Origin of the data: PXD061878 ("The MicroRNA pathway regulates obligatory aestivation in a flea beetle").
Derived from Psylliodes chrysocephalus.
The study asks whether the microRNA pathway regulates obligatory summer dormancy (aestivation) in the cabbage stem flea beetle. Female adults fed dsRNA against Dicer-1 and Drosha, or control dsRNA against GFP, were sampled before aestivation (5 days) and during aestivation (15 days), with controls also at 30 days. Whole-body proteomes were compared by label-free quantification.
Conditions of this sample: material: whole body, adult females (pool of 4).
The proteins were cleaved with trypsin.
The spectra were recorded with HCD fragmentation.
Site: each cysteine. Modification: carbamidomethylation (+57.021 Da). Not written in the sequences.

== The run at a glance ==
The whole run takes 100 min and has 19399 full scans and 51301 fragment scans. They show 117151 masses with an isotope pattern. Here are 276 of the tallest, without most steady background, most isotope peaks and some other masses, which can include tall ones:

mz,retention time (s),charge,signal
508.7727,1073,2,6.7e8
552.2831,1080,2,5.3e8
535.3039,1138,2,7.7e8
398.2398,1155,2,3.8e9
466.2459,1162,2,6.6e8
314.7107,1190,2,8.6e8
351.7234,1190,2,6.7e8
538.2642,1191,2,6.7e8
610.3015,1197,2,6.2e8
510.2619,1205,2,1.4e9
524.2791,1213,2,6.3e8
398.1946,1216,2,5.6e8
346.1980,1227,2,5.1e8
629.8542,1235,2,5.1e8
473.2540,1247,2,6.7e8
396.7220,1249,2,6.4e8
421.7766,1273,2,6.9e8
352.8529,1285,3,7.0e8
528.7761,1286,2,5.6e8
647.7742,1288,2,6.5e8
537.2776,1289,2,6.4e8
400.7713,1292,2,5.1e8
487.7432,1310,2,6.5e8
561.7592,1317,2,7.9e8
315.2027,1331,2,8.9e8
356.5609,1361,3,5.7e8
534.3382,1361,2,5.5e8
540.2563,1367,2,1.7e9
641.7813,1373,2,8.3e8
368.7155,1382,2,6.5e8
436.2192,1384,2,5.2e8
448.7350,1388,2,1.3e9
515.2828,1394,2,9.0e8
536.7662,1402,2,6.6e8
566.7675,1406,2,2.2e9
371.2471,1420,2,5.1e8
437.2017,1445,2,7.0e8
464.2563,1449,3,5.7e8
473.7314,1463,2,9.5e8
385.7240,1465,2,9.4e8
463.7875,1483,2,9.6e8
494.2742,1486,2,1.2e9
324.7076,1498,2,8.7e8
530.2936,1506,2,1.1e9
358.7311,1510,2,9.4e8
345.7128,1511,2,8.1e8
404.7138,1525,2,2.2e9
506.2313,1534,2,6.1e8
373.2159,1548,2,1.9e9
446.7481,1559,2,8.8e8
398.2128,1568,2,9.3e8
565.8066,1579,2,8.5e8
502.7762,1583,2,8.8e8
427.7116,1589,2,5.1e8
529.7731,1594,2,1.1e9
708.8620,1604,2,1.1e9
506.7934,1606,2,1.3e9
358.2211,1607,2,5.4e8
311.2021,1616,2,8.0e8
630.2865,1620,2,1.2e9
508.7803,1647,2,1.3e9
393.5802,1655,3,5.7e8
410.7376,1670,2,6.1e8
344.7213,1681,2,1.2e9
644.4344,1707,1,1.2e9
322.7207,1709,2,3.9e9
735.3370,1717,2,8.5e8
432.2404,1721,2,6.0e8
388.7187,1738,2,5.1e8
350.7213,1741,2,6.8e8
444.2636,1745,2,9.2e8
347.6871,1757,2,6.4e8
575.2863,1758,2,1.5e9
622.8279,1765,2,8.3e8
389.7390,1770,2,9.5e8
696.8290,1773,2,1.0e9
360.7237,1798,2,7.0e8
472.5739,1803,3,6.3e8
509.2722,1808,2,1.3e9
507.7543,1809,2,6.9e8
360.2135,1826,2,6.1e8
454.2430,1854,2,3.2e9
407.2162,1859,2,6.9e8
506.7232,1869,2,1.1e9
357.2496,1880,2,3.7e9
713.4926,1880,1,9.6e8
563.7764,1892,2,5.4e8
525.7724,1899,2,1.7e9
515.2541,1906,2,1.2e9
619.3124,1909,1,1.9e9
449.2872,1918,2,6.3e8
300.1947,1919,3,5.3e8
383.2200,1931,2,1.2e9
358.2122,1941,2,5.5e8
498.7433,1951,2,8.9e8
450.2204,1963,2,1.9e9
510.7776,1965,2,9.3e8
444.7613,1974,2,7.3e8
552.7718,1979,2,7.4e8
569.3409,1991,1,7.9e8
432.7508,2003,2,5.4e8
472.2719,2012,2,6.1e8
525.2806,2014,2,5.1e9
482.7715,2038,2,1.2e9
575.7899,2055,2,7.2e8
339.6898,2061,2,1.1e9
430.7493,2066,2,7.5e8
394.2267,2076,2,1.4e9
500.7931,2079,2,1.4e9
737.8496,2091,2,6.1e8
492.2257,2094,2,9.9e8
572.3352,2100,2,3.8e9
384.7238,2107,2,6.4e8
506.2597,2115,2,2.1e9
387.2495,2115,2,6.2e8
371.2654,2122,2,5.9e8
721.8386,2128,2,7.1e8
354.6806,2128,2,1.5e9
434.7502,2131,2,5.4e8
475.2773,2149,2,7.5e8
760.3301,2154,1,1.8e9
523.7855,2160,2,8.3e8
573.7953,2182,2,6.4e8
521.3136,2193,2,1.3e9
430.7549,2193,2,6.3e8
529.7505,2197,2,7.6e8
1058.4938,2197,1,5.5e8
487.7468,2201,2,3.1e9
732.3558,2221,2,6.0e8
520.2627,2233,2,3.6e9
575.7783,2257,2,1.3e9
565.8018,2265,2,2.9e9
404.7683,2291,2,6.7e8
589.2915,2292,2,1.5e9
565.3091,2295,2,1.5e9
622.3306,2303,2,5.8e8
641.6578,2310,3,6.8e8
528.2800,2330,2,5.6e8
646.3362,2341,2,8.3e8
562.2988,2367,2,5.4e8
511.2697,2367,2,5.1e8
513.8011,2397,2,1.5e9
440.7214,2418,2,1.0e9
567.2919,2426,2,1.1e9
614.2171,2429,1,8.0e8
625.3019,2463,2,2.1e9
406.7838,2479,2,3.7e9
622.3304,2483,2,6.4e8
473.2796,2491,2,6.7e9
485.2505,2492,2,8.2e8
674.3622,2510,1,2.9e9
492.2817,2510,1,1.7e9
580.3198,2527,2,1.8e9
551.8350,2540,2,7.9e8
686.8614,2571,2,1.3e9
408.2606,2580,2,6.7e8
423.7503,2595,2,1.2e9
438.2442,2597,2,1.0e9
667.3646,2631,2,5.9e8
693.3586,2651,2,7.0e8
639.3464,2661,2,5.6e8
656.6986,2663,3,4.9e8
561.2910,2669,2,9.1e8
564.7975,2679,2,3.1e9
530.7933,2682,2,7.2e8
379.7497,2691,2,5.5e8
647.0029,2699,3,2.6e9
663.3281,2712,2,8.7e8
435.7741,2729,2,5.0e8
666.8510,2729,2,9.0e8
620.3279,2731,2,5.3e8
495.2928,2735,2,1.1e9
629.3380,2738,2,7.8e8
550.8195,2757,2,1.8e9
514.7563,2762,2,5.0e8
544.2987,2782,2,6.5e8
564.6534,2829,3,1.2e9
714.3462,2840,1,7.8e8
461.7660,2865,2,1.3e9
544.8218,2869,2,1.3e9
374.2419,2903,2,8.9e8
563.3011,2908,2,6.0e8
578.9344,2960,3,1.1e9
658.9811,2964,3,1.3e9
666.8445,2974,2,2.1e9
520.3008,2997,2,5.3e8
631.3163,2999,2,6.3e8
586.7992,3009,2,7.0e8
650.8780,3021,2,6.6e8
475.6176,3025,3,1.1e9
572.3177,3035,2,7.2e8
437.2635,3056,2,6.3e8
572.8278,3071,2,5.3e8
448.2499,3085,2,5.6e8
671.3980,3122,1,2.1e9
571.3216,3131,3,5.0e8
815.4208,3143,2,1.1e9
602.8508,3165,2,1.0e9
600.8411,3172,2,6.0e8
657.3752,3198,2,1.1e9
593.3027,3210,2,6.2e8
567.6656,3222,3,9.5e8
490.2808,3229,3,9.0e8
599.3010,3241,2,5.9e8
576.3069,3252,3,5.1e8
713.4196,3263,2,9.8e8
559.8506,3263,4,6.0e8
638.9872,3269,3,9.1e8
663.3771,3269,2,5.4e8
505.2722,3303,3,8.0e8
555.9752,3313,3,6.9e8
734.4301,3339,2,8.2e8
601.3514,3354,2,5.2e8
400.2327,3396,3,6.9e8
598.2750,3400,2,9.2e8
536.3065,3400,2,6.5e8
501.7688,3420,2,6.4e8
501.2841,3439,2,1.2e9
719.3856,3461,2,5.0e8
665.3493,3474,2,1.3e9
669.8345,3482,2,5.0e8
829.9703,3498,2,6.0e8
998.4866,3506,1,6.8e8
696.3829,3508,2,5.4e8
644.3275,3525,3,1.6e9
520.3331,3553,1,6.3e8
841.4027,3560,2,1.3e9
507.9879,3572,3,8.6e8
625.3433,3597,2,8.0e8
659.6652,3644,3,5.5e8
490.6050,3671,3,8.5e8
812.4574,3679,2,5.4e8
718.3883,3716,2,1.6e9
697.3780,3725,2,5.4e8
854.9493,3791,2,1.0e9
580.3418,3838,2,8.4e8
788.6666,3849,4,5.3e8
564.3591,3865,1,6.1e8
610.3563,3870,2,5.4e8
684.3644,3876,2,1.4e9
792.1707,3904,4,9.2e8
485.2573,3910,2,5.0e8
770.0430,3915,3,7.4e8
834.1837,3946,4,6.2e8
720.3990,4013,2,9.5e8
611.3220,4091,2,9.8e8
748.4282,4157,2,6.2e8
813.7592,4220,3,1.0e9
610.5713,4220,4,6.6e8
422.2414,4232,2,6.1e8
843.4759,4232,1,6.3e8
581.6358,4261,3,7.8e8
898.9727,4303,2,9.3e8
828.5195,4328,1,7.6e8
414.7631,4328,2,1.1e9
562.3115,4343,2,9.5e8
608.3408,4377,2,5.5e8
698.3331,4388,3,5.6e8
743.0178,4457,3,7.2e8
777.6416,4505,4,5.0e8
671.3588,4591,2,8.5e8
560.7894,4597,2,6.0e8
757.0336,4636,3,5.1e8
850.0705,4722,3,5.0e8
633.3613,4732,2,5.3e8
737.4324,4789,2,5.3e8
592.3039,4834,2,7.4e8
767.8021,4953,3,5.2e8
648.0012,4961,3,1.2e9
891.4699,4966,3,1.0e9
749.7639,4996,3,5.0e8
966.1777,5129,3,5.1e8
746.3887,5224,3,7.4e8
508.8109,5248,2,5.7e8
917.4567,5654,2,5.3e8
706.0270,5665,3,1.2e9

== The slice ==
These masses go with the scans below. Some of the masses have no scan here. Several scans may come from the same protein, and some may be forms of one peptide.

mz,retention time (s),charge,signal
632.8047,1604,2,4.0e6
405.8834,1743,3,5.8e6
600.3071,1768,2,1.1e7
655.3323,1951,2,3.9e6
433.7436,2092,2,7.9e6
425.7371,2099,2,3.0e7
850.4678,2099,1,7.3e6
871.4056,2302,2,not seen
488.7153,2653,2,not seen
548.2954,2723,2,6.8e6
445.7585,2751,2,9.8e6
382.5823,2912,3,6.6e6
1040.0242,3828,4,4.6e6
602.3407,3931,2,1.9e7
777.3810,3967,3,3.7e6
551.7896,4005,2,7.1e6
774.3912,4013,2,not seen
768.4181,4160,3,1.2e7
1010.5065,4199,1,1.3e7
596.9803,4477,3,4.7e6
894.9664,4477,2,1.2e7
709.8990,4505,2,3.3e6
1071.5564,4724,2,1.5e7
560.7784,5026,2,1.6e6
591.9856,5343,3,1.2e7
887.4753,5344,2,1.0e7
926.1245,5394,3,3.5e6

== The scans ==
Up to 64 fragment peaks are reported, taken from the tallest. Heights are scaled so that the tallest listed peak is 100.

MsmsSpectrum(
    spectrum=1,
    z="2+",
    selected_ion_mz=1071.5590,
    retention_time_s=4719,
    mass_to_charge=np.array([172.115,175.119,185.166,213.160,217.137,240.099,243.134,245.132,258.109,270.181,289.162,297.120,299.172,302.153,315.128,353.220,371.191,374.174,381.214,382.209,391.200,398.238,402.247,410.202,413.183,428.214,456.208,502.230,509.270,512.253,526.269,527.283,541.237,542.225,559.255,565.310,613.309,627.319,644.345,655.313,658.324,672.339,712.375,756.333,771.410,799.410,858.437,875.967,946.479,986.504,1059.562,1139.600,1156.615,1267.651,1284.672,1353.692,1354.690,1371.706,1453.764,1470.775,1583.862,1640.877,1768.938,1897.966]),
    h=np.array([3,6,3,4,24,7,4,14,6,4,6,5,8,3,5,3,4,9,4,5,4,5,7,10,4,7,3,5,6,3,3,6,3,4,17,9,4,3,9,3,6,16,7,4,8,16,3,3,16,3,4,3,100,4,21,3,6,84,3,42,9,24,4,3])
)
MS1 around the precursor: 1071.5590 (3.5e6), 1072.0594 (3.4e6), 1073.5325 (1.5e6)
Labelled peaks:
ion	m/z
y9	1156.615
y11	1371.706
y12	1470.775
y14	1640.877
a2	217.137
y10	1284.672
b5	559.255
y7	946.479
y6	799.410
b6	672.339
b2	245.132
a6	644.345
y4	565.310
y13	1583.862
b3	374.174
int. QGL	299.172
b7	771.410
int. IEQG	428.214
int. EQ-18	240.099
y5	712.375
y3	402.247
y2	289.162
y1	175.119
int. EQ	258.109
y11-17	1354.690
int. EQG	315.128
int. EQG-18	297.120
int. QGLV	398.238
b4	502.230
int. LV	213.160
int. YLN	391.200
y15	1768.938
y10-17	1267.651
int. GLV	270.181
int. IEQ	371.191
y8	1059.562
int. IE	243.134
b5-17	542.225
b6-17	655.313
y15-18^2	875.967
y16	1897.966
int. LV-28	185.166
y11-18	1353.692
b8	858.437
b9	986.504
Match: MIEQGLVSQPIFSFYLNR, 0.75

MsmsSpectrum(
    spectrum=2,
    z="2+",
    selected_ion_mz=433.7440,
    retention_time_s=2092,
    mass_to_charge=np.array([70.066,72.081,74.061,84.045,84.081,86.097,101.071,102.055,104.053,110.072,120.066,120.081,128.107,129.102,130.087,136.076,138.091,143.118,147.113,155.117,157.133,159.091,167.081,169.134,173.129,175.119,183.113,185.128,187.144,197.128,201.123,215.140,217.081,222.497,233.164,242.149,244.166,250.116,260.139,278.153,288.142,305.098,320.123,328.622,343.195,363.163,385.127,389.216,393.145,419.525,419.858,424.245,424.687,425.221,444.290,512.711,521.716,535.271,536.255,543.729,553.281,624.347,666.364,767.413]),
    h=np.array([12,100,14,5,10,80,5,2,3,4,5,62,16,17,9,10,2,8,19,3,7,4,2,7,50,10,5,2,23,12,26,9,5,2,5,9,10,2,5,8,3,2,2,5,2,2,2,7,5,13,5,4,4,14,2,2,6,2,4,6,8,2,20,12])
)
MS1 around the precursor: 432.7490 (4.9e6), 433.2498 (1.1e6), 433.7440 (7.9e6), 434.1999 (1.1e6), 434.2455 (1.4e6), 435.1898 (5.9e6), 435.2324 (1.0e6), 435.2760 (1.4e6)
Labelled peaks:
ion	m/z
immonium V	72.081
immonium L/I	86.097
immonium F	120.081
a2	173.129
b2	201.123
int. TL-28	187.144
y5	666.364
y1	147.113
y1-18	129.102
immonium T	74.061
y3	425.221
y6	767.413
int. TL-18	197.128
immonium K-17	84.081
int. LQ	242.149
int. TL	215.140
y1-17	130.087
y4	553.281
y2	278.153
int. LQF	389.216
b2-18	183.113
immonium Q-17	84.045
immonium Q	101.071
y4-17	536.255
immonium M	104.053
y4-18	535.271
int. TLQ	343.195
Match: VTLQFMK, 0.99

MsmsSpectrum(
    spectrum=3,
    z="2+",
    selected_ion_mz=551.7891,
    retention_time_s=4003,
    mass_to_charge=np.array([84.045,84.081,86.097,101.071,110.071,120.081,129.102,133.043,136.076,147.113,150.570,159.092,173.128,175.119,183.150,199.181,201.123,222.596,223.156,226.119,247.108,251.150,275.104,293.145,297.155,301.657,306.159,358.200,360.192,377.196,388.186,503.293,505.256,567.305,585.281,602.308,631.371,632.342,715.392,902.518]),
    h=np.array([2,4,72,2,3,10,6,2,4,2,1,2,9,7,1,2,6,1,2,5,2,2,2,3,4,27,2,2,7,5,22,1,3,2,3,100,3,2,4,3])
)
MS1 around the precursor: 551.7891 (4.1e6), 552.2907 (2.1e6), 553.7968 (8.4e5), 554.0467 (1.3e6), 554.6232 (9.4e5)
Labelled peaks:
ion	m/z
y5	602.308
immonium L/I	86.097
y5^2	301.657
b3	388.186
y1	175.119
a3	360.192
y3	377.196
int. PQ	226.119
y6	715.392
immonium Y	136.076
int. PQA	297.155
y4	505.256
y5-17	585.281
y5-17^2	293.145
y6^2	358.200
a1	84.045
y2	306.159
immonium Q	101.071
a2	247.108
b2	275.104
Match: (pyro)-QYLLPQAMR, 0.99

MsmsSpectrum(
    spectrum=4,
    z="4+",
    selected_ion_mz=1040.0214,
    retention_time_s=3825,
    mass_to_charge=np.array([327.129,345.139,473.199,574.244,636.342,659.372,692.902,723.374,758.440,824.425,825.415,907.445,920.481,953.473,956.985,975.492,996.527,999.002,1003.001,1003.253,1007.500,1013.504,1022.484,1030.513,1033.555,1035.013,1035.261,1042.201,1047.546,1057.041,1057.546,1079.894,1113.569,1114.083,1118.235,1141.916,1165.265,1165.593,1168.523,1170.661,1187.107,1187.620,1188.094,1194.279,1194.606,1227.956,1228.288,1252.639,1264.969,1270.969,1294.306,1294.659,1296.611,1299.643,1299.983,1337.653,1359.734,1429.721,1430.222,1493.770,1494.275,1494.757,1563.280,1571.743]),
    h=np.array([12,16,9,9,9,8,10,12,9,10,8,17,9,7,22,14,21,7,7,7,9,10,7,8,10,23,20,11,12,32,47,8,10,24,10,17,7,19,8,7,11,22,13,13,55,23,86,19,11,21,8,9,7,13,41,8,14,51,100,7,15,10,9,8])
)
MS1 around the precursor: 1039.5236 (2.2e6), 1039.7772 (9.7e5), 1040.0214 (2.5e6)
Labelled peaks:
ion	m/z
y25^2 M+1	1430.222
y33^3 M+1	1228.288
y32^3 M+1	1194.606
y25^2	1429.721
y18^2 M+1	1057.546
y35^3 M+1	1299.983
y18^2	1057.041
precursor-17^4	1035.013
y33^3	1227.956
y16^2	956.985
precursor-17^4 M+1	1035.261
y31^3 M+1	1165.593
y21^2	1252.639
y15^2	907.445
b4	345.139
y26^2 M+1	1494.275
y35^3	1299.643
y32^3	1194.279
b4-18	327.129
y20^2	1187.107
y19^2	1113.569
y17^2	1013.504
b6	574.244
b5	473.199
b12	1168.523
y31^3	1165.265
y25^3	953.473
y26^2	1493.770
b13	1296.611
Match: GAESQTSAADIHKPSGIMFLSLVNQNALGCWNTNRPLR via the M+3 peak, 0.90

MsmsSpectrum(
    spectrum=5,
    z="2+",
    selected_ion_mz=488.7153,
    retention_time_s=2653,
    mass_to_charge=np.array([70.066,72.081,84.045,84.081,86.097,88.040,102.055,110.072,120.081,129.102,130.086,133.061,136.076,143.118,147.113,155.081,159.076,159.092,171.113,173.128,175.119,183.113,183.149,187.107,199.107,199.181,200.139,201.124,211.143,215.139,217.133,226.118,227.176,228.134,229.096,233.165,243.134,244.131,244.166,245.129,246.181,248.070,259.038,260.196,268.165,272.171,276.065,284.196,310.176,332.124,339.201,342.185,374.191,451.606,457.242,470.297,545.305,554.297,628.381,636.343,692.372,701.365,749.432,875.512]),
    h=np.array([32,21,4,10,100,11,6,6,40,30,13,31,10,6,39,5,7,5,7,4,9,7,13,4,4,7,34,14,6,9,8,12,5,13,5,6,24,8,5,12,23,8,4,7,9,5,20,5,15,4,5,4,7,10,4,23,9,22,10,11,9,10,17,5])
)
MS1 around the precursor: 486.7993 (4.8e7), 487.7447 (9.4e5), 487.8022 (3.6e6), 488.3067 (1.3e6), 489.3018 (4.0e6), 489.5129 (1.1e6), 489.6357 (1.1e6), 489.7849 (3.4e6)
Labelled peaks:
ion	m/z
immonium F	120.081
y1	147.113
immonium P	70.066
y1-18	129.102
y4	554.297
b2	276.065
y2	310.176
y1-17	130.086
a1	88.040
immonium K-17	84.081
immonium Y	136.076
y5	701.365
a2	248.070
y3	457.242
Match: DCFPFYK, 0.99

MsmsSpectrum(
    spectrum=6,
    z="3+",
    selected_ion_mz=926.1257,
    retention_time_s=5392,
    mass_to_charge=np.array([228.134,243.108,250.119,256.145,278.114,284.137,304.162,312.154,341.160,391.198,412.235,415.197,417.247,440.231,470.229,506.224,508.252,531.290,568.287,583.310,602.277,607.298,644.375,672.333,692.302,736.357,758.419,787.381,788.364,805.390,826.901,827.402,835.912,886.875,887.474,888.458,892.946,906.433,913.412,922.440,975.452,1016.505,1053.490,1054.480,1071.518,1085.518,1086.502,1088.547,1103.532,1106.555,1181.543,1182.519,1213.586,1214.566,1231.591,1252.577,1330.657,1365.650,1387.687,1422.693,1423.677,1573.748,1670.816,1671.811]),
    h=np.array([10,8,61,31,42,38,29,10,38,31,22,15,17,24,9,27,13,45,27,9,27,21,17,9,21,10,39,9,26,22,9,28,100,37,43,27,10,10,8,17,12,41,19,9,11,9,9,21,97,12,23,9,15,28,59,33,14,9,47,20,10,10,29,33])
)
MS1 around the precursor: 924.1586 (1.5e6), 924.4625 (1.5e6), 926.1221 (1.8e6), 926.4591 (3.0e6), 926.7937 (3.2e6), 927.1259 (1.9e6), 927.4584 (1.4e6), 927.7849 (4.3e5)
Labelled peaks:
ion	m/z
y14^2	835.912
y9	1103.532
a2	250.119
y10	1231.591
y12	1387.687
y4	531.290
b2	278.114
y8	1016.505
y6	758.419
int. PW	284.137
int. PWG	341.160
y14 M+1	1671.811
int. PW-28	256.145
b3	391.198
y14	1670.816
y2	304.162
y14-17^2	827.402
y10-17	1214.566
int. PWGVQ	568.287
b4	506.224
b6-17	788.364
int. PWGV	440.231
b6	805.390
b5	692.302
b9-18	1088.547
y10-18^2	607.298
y3	417.247
y5	644.375
int. LDW	415.197
y10-18	1213.586
y11	1330.657
b9	1106.555
b8-18	975.452
y13	1573.748
int. VQ	228.134
b7	906.433
y13^2	787.381
y9-17	1086.502
y9-18	1085.518
y14-18^2	826.901
Match: NYLDWLTSLPWGVQSEENLNLER, 0.99

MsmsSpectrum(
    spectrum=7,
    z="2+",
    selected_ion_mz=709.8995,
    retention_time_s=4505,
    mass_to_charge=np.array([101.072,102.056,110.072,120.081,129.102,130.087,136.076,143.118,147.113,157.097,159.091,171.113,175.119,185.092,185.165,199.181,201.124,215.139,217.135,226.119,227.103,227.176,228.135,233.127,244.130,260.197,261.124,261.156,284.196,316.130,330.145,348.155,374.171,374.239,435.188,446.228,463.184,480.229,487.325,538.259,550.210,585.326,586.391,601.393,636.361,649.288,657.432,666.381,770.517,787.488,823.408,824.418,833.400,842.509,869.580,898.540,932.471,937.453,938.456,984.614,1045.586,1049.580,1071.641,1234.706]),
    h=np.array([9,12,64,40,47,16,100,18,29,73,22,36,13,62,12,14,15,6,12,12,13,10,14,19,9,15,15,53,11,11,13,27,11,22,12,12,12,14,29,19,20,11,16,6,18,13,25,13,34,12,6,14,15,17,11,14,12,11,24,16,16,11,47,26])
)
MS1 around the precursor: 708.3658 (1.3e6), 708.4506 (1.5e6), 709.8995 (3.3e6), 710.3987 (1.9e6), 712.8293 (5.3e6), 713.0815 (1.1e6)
Labelled peaks:
ion	m/z
immonium Y	136.076
a2	157.097
b2	185.092
y2	261.156
y1-18	129.102
y10	1071.641
int. AV	171.113
y7	770.517
y4	487.325
y1	147.113
b3	348.155
y11	1234.706
y6	657.432
y3	374.239
b5	550.210
int. PY-28	233.127
int. AV-28	143.118
y5	586.391
y9	984.614
y1-17	130.087
int. PY	261.124
b8	833.400
int. LI-28	199.181
int. IN	228.135
b6	649.288
y12^2	666.381
b3-18	330.145
b9	932.471
int. PYSD	463.184
b4	435.188
y8	869.580
int. VLA	284.196
int. LI	227.176
y2-17	244.130
Match: SPYSDVLAVLINK, 0.99

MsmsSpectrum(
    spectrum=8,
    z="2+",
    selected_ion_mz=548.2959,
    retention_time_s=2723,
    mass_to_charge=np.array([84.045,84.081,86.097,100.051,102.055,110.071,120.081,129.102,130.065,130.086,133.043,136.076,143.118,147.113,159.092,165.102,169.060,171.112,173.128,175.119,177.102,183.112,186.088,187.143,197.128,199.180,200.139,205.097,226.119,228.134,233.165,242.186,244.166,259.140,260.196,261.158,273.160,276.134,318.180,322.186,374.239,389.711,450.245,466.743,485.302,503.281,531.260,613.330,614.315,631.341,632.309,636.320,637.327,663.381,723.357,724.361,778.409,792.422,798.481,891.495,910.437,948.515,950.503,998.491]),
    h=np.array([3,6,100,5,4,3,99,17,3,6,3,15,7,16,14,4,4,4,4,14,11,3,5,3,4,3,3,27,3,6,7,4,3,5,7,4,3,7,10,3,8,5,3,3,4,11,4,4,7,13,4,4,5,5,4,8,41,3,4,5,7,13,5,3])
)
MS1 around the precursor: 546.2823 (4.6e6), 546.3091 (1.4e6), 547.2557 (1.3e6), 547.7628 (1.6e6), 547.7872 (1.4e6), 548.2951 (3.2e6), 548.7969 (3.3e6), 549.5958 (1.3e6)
Labelled peaks:
ion	m/z
immonium L/I	86.097
immonium F	120.081
y6	778.409
b2	205.097
y1-18	129.102
y1	147.113
y5	631.341
y8	948.515
y4	503.281
a2	177.102
b3	318.180
y3	374.239
y5-17	614.315
int. GI-28	143.118
int. FQ	276.134
y2	260.196
int. IF-28	233.165
int. NL	228.134
immonium K-17	84.081
y1-17	130.086
y7	891.495
y6^2	389.711
immonium E	102.055
y2-18	242.186
int. GI	171.112
int. IF	261.158
y5-18	613.330
immonium E-18	84.045
int. NL-28	200.139
Match: FGIFQENLK, 0.99

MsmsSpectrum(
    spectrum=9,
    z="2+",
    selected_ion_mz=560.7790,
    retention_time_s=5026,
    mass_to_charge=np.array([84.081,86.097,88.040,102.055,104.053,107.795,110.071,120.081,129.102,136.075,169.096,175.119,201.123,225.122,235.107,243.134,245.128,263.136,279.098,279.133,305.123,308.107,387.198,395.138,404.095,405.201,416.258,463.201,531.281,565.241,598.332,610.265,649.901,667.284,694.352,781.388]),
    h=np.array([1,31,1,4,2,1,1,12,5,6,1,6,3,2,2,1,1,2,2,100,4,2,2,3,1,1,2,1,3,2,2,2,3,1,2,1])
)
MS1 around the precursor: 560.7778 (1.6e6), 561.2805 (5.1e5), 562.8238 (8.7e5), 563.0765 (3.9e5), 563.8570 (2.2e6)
Labelled peaks: -
Match: unidentified

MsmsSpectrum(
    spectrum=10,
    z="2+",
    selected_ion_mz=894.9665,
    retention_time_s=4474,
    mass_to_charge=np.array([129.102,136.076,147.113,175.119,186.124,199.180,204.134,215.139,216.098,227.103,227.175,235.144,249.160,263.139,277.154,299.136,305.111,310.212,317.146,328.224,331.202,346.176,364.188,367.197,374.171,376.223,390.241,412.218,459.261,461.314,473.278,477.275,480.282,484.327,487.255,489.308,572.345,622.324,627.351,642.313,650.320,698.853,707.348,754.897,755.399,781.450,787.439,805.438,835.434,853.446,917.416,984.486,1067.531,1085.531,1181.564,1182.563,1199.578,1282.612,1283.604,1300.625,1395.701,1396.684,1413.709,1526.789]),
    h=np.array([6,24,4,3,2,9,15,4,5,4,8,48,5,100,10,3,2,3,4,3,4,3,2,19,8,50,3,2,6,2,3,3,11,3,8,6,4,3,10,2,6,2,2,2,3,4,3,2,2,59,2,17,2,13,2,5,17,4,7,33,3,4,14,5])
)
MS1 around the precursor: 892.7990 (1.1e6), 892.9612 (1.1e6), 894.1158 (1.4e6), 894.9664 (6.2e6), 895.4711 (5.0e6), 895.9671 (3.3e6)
Labelled peaks:
ion	m/z
b2	263.139
y7	853.446
b3	376.223
a2	235.144
y11	1300.625
immonium Y	136.076
y3	367.197
y10	1199.578
y8	984.486
y2	204.134
y12	1413.709
y9	1085.531
y4	480.282
y5	627.351
int. YL	277.154
int. LL-28	199.180
int. PEFL	487.255
int. LL	227.175
int. PEF	374.171
y11-17	1283.604
int. PEFLY	650.320
y1-18	129.102
b4	489.308
y13	1526.789
int. YL-28	249.160
int. TN	216.098
y1	147.113
y12-17	1396.684
int. TNT	317.146
y11-18	1282.612
int. PE	227.103
b5-18	572.345
int. LT	215.139
y13-18^2 M+1	755.399
int. YLL	390.241
int. LLT-18	310.212
int. LLT	328.224
int. TNT-18	299.136
y12-18	1395.701
b7-18	787.439
y10-18	1181.564
a4	461.314
y2-18	186.124
b7	805.438
y9-18	1067.531
y13-18^2	754.897
y7-18	835.434
Match: VYLLTNTMPEFLYGK, 0.99

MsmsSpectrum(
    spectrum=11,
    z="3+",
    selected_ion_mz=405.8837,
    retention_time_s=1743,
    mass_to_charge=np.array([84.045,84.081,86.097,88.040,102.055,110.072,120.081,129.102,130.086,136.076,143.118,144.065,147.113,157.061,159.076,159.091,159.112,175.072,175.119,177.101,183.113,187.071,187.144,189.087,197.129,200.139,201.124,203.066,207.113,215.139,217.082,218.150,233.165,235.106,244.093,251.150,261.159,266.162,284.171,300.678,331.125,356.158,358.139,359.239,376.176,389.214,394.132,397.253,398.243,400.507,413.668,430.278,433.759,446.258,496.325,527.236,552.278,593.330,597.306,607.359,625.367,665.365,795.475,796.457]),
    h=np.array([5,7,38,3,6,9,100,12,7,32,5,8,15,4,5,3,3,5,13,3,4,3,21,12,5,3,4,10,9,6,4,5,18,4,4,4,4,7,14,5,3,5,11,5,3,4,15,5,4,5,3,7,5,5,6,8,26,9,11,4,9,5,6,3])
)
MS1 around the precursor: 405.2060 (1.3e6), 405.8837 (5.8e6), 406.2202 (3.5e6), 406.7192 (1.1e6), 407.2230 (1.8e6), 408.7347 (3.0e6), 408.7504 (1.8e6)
Labelled peaks:
ion	m/z
immonium F	120.081
immonium L/I	86.097
y1	147.113
y2	284.171
y1-18	129.102
a2	207.113
y5	625.367
immonium H	110.072
immonium K-17	84.081
y1-17	130.086
y2-18	266.162
y4	496.325
immonium E	102.055
y7	795.475
y3	397.253
immonium E-18	84.045
y8^2	433.759
int. DAG	244.093
b2	235.106
y7^2	398.243
y5-18	607.359
int. SDAG	331.125
immonium D	88.040
Match: FSDAGLEVIHK, 0.99

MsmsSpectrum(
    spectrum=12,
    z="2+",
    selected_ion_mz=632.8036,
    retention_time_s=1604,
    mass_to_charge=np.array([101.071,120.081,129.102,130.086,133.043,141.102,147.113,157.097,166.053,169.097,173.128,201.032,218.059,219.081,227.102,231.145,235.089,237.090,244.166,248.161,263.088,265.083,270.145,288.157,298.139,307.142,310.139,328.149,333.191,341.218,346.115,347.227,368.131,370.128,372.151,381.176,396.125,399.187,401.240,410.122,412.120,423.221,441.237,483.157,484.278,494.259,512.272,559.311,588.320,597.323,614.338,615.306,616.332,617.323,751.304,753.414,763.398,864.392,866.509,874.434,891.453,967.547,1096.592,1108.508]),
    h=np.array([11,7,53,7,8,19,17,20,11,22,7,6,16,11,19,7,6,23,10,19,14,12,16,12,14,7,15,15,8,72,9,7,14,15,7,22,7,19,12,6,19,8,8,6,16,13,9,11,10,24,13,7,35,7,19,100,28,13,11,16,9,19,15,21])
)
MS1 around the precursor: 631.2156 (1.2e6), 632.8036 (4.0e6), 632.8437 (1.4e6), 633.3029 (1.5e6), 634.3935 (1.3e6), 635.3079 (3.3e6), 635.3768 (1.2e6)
Labelled peaks:
ion	m/z
a2	129.102
y6	616.332
y7	763.398
y10	1108.508
b2	157.097
y2	248.161
y1	147.113
y8-17	874.434
immonium Q	101.071
y5	559.311
int. GCQ	346.115
y8	891.453
immonium C(cam)	133.043
immonium F	120.081
y3	347.227
y1-17	130.086
Match: GVGCQFGPDVTK, 0.99

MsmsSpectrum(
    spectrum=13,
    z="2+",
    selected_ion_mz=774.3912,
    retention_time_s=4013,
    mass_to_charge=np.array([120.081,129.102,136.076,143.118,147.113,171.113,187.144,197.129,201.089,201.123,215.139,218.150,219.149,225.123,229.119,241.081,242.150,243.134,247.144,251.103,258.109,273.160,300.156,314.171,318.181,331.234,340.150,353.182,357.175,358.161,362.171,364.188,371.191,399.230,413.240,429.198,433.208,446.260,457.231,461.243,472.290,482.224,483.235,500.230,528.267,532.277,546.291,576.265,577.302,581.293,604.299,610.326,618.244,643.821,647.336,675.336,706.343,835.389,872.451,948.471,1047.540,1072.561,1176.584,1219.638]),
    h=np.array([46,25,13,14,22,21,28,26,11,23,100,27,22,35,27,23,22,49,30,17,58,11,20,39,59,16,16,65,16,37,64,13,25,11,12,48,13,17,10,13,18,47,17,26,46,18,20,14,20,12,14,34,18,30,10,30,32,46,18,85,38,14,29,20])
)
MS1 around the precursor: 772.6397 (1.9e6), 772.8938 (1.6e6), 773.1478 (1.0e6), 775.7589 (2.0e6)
Labelled peaks:
ion	m/z
a2	215.139
y8	948.471
b3-18	353.182
int. QE	258.109
b2	243.134
b4-18	482.224
y7	835.389
y9	1047.540
b2-18	225.123
y6	706.343
y11-18^2	643.821
y10	1176.584
int. EV	229.119
y2	218.150
b4	500.230
y1-18	129.102
b3	371.191
y2-17	201.123
int. LQ	242.150
y1	147.113
int. DIA	300.156
y5	577.302
y4	446.260
y3	331.234
int. QEV	357.175
b5-18	581.293
Match: ELQEVLEEMDIAK via the M+1 peak, 0.99

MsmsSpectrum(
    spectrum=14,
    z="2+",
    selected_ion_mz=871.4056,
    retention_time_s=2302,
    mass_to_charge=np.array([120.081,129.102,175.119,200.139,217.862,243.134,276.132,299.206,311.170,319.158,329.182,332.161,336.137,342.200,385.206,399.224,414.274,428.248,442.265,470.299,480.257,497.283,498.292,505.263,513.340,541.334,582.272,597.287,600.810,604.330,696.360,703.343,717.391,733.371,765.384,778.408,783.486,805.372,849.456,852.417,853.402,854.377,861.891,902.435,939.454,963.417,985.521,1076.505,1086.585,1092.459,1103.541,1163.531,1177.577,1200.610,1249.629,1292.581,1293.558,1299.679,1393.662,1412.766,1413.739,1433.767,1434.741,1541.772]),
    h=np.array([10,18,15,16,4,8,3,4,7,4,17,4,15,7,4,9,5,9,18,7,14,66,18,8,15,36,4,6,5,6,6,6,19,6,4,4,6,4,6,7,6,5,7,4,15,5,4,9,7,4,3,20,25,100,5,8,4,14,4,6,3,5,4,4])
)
Labelled peaks:
ion	m/z
y10	1163.531
b3	336.137
y8	939.454
y1	175.119
immonium F	120.081
y9	1076.505
y11	1292.581
y7	852.417
precursor-18^2	861.891
y12^2	703.343
y10^2	582.272
y6	765.384
y14^2	805.372
Match: MGFLESHSSEFNVTR via the M+1 peak, 0.99

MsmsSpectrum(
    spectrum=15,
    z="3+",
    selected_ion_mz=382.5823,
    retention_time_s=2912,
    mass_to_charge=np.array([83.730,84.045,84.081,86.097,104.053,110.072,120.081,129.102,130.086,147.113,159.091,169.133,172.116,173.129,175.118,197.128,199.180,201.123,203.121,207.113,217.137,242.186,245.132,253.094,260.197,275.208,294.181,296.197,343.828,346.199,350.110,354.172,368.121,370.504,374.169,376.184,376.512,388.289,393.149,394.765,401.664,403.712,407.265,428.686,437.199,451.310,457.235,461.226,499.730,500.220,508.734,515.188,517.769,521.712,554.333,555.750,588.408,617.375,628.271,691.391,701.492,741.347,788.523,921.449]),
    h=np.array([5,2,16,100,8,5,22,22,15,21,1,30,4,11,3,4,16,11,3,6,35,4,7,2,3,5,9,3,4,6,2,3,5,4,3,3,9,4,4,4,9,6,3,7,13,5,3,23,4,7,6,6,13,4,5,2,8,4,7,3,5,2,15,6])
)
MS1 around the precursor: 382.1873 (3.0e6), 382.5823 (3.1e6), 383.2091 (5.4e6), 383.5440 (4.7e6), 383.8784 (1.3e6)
Labelled peaks:
ion	m/z
immonium L/I	86.097
a2	217.137
y1-18	129.102
y1	147.113
immonium K-17	84.081
y7	788.523
y1-17	130.086
immonium M	104.053
y5	588.408
b2	245.132
y8^2	451.310
y2	275.208
y6	701.492
y3	388.289
y7^2	394.765
Match: LMLSLSLLKK, 0.99

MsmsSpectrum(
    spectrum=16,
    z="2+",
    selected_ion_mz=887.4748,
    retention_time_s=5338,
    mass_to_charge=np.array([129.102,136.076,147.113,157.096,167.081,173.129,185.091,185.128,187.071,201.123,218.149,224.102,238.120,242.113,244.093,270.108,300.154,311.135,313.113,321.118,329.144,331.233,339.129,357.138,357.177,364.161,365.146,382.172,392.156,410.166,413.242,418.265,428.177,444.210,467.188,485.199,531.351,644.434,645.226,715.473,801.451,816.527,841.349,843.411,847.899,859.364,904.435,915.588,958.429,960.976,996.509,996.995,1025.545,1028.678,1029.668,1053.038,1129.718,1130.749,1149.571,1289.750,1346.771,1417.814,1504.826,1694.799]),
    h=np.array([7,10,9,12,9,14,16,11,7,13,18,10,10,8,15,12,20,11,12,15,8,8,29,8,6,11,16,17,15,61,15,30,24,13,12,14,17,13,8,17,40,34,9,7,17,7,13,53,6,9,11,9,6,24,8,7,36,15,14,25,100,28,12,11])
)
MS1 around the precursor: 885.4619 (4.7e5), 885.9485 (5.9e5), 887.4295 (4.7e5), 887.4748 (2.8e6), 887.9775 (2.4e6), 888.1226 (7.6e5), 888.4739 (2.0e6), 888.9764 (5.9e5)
Labelled peaks:
ion	m/z
y13	1346.771
b5-18	410.166
y9	915.588
y16^2	801.451
y11	1129.718
y8	816.527
y4	418.265
b4-18	339.129
y14	1417.814
y12	1289.750
y10	1028.678
b5	428.177
y2	218.149
y5	531.351
y7	715.473
int. PS	185.091
b6	485.199
y6	644.434
y2-17	201.123
int. PS-28	157.096
b3	270.108
b6-18	467.188
y15	1504.826
int. AL	185.128
b9-18	841.349
y1	147.113
int. PS-18	167.081
a3	242.113
a4	329.144
b4	357.138
b7	645.226
y3	331.233
y1-18	129.102
b9	859.364
b10	958.429
Match: DGPSAGCTIVTALLSLAK, 0.99

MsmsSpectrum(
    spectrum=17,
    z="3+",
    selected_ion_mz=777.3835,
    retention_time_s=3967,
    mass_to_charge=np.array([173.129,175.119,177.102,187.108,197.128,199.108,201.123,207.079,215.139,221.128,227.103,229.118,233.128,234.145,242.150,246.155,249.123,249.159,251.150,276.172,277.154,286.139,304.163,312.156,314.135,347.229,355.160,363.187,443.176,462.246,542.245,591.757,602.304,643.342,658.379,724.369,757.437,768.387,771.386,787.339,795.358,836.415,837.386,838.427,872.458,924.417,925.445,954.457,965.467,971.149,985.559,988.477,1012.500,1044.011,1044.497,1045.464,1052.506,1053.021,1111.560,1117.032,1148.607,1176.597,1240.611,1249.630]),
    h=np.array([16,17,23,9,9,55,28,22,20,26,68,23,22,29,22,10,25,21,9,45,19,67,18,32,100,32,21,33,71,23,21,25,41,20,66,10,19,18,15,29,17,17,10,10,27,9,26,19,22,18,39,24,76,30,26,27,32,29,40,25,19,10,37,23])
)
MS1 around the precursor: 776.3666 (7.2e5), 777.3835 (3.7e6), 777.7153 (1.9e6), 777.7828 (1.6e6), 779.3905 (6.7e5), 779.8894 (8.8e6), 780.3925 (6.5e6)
Labelled peaks:
ion	m/z
b2	227.103
y6	658.379
a2	199.108
y9	985.559
y3	347.229
int. DVP	312.156
y18^2	1052.506
y18-17^2	1044.011
y2	234.145
b13^2	787.339
y8	872.458
b9	1045.464
b10^2	591.757
y19^2	1117.032
y17^2	988.477
y4	462.246
b3	355.160
y11^2	643.342
y10	1148.607
y7	757.437
precursor-18^3	771.386
Match: PEQNSNFLDHYLDVPVDLSK, 0.99

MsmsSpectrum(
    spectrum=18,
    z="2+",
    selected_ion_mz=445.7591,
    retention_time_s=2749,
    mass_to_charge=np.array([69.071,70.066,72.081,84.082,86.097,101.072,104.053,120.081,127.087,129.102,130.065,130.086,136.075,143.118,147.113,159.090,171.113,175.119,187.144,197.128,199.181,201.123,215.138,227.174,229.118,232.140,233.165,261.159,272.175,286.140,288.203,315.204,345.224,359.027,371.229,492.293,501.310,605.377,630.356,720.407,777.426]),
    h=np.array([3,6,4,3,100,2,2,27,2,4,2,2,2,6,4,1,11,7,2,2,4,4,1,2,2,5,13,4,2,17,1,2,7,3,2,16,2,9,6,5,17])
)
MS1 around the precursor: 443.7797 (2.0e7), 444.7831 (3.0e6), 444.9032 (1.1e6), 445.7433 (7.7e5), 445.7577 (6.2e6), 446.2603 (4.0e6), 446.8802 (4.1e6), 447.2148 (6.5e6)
Labelled peaks:
ion	m/z
immonium L/I	86.097
immonium F	120.081
y7	777.426
b3	286.140
y4	492.293
int. LF-28	233.165
b2	171.113
y5	605.377
y3	345.224
y1	175.119
a2	143.118
y6	720.407
y2	232.140
int. LF	261.159
int. DL-28	201.123
int. DL	229.118
Match: IGDLFLGR, 0.99

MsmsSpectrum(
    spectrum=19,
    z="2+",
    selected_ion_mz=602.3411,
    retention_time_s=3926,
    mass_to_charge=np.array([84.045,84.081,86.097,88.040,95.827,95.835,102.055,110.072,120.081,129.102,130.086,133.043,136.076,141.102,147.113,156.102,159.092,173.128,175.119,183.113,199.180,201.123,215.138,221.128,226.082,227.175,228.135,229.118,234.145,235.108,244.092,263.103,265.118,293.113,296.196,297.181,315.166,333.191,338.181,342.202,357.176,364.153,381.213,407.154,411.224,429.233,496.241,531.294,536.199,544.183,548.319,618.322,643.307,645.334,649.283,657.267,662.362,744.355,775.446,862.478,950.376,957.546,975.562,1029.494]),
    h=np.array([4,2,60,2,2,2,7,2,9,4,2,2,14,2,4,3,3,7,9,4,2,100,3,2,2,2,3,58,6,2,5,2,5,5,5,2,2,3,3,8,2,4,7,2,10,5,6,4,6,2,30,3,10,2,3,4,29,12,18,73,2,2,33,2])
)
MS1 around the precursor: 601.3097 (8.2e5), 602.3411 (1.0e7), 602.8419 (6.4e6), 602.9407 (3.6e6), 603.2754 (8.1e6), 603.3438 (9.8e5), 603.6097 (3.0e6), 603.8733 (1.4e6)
Labelled peaks:
ion	m/z
a2	201.123
y7	862.478
immonium L/I	86.097
b2	229.118
y8	975.562
y4	548.319
y5	662.362
y6	775.446
immonium Y	136.076
b4-18	411.224
y1	175.119
b3	342.202
b4	429.233
y4-17	531.294
y2	338.181
int. LN	228.135
a1	88.040
y5-17	645.334
int. II-28	199.180
int. SLN	315.166
int. II	227.175
y8-18	957.546
Match: DIISLNPLYR, 0.99
Probably mixed in: YENELEGDLTFDFSK [z=3] - y1 147.113, y2 234.145, b2 293.113, y3 381.213, b3 407.154, y4 496.241, b4 536.199, y5 643.307, b5 649.283, y6 744.355, b8 950.376, y9 1029.494

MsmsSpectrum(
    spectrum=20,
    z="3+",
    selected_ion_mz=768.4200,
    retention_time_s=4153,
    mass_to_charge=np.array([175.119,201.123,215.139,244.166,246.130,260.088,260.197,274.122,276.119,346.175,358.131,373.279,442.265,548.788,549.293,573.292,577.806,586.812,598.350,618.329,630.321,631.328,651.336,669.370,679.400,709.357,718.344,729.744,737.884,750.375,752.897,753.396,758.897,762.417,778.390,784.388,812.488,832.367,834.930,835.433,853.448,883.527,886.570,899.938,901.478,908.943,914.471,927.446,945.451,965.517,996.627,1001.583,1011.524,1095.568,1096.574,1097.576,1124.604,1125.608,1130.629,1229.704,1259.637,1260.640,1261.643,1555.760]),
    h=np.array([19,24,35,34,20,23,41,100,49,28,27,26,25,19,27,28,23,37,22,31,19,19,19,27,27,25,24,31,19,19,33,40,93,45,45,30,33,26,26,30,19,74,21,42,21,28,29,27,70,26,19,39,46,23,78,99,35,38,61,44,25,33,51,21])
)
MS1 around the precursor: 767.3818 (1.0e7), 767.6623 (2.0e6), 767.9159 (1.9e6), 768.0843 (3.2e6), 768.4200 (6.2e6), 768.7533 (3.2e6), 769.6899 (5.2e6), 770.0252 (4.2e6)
Labelled peaks:
ion	m/z
b9	945.451
y10	1130.629
y11	1229.704
b17-18^2	899.938
y2	260.197
y9	1001.583
b11^2	586.812
y20^3	729.744
b17^2	908.943
b9-18	927.446
y12^2	679.400
b8	832.367
y3	373.279
b3	260.088
b11-18^2	577.806
b12^2	651.336
Match: DSGLKDDTIKVEDDALTILIK via the M+1 peak, 0.99

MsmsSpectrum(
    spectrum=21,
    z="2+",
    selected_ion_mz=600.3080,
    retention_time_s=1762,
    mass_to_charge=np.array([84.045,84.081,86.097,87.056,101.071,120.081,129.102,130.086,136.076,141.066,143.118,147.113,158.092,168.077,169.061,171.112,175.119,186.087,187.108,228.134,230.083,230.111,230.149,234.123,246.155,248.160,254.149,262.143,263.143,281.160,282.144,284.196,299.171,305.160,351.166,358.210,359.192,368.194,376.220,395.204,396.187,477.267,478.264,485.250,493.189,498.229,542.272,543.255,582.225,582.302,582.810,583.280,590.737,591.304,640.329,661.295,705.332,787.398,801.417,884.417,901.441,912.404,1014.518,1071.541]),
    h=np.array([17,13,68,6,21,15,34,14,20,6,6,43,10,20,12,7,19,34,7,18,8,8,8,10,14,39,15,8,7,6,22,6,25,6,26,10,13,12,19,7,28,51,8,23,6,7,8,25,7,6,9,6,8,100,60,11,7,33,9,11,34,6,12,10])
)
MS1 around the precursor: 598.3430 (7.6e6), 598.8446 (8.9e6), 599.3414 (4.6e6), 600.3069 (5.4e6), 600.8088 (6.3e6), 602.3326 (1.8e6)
Labelled peaks: -
Match: none found

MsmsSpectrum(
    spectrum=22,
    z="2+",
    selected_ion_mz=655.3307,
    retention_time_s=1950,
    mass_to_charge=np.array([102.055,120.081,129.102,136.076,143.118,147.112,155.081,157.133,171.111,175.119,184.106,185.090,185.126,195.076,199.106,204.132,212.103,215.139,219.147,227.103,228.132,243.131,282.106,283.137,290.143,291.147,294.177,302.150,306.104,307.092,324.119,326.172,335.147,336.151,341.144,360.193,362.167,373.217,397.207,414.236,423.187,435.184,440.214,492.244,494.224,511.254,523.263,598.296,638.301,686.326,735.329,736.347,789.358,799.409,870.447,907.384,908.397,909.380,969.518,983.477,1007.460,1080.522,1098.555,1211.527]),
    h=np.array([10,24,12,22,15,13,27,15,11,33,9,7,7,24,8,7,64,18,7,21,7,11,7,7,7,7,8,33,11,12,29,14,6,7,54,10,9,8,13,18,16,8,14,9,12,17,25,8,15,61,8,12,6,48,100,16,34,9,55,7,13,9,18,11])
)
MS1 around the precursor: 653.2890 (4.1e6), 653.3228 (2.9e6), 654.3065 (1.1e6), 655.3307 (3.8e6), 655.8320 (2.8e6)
Labelled peaks:
ion	m/z
y7	870.447
b2	212.103
y5	686.326
y8	969.518
b3	341.144
y6	799.409
y1	175.119
b3-17	324.119
y4	523.263
b2-17	195.076
immonium Y	136.076
int. PE	227.103
y9	1098.555
b5	511.254
b4-17	423.187
int. VA-28	143.118
b4	440.214
int. PEV	326.172
int. PEVA	397.207
b5-17	494.224
int. VA	171.111
immonium E	102.055
a2	184.106
int. PE-28	199.106
Match: NPEVAIYYANR, 0.99

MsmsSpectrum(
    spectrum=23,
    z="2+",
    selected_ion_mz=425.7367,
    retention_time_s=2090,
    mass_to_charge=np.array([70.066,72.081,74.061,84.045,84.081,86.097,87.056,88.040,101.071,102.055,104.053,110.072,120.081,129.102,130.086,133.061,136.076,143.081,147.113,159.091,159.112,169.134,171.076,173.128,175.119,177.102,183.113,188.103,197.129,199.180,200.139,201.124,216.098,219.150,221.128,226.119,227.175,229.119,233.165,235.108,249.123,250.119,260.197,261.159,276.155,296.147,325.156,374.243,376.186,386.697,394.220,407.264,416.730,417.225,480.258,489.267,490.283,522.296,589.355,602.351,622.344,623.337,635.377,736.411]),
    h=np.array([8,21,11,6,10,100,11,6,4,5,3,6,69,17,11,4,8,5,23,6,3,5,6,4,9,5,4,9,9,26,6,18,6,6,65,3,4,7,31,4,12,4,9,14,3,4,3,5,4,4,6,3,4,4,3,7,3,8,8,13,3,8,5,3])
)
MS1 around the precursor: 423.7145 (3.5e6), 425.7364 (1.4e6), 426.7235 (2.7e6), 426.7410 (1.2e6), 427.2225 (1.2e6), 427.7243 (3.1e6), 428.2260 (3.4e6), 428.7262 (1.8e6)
Labelled peaks:
ion	m/z
immonium L/I	86.097
immonium F	120.081
a2	221.128
y1	147.113
int. LD-28	201.124
y1-18	129.102
y2	261.159
y5	602.351
b2	249.123
a1	74.061
immonium N	87.056
y1-17	130.086
immonium K-17	84.081
int. LD	229.119
y4	489.267
immonium D	88.040
y3	374.243
int. FLD	376.186
precursor-17^2	417.225
precursor-18^2	416.730
Match: TFLDLNK, 0.98

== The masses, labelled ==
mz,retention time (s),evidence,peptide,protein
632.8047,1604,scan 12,GVGCQFGPDVTK,Serine/threonine-protein phosphatase 5 (A0A9P0D7Q7)
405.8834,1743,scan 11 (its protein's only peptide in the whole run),FSDAGLEVIHK,Uncharacterized protein (A0A9P0GA12) (rests on one peptide)
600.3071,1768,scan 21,unassigned,-
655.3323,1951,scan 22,NPEVAIYYANR,Serine/threonine-protein phosphatase 5 (A0A9P0D7Q7)
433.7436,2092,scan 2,VTLQFMK,Serine/threonine-protein phosphatase 5 (A0A9P0D7Q7)
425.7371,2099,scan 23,TFLDLNK,Serine/threonine-protein phosphatase 5 (A0A9P0D7Q7)
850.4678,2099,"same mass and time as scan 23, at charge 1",TFLDLNK,Serine/threonine-protein phosphatase 5 (A0A9P0D7Q7)
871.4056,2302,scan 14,MGFLESHSSEFNVTR via the M+1 peak,Lon protease homolog (A0A9P0G7C0)
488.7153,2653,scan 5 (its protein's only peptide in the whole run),DCFPFYK,J domain-containing protein (A0A9P0GAP4) (rests on one peptide)
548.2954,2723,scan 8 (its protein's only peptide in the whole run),FGIFQENLK,Cathepsin propeptide inhibitor domain-containing protein (A0A9P0CJB6) (rests on one peptide)
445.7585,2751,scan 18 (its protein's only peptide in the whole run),IGDLFLGR,non-specific serine/threonine protein kinase (A0A9P0CVM5) (rests on one peptide)
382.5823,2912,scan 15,LMLSLSLLKK,Lon protease homolog (A0A9P0G7C0)
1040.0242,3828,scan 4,GAESQTSAADIHKPSGIMFLSLVNQNALGCWNTNRPLR via the M+3 peak,Uncharacterized protein (A0A9P0D3Y2)
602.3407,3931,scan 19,DIISLNPLYR,Lon protease homolog (A0A9P0G7C0)
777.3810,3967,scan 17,PEQNSNFLDHYLDVPVDLSK,Lon protease homolog (A0A9P0G7C0)
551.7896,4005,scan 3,(pyro)-QYLLPQAMR,Lon protease homolog (A0A9P0G7C0)
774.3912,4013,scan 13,ELQEVLEEMDIAK via the M+1 peak,Lon protease homolog (A0A9P0G7C0)
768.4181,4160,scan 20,DSGLKDDTIKVEDDALTILIK via the M+1 peak,Lon protease homolog (A0A9P0G7C0)
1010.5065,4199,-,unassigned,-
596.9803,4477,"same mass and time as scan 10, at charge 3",VYLLTNTMPEFLYGK,Uncharacterized protein (A0A9P0D3Y2)
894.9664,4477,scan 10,VYLLTNTMPEFLYGK,Uncharacterized protein (A0A9P0D3Y2)
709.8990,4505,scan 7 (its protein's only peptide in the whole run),SPYSDVLAVLINK,ids3 (rests on one peptide)
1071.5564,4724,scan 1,MIEQGLVSQPIFSFYLNR (uncertain),-
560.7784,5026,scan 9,unassigned,-
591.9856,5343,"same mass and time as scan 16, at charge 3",DGPSAGCTIVTALLSLAK,Lon protease homolog (A0A9P0G7C0)
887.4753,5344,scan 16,DGPSAGCTIVTALLSLAK,Lon protease homolog (A0A9P0G7C0)
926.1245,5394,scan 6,NYLDWLTSLPWGVQSEENLNLER,Lon protease homolog (A0A9P0G7C0)

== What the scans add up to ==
- Scans 2, 12, 22 and 23: 4 peptides of Serine/threonine-protein phosphatase 5 (PSYICH_LOCUS11045, A0A9P0D7Q7). These scans cover residues 49-59, 176-182 and 391-409 of its 488 residues.
- Scans 3, 6, 13, 14, 15, 16, 17, 19 and 20: 9 peptides of Lon protease homolog (PSYICH_LOCUS650, A0A9P0G7C0). These scans cover residues 31-40, 74-86, 88-97, 174-211, 342-361, 401-430 and 578-595 of its 683 residues.
- Scans 4 and 10: 2 peptides of Uncharacterized protein (PSYICH_LOCUS10330, A0A9P0D3Y2). These scans cover residues 651-688 and 713-727 of its 812 residues.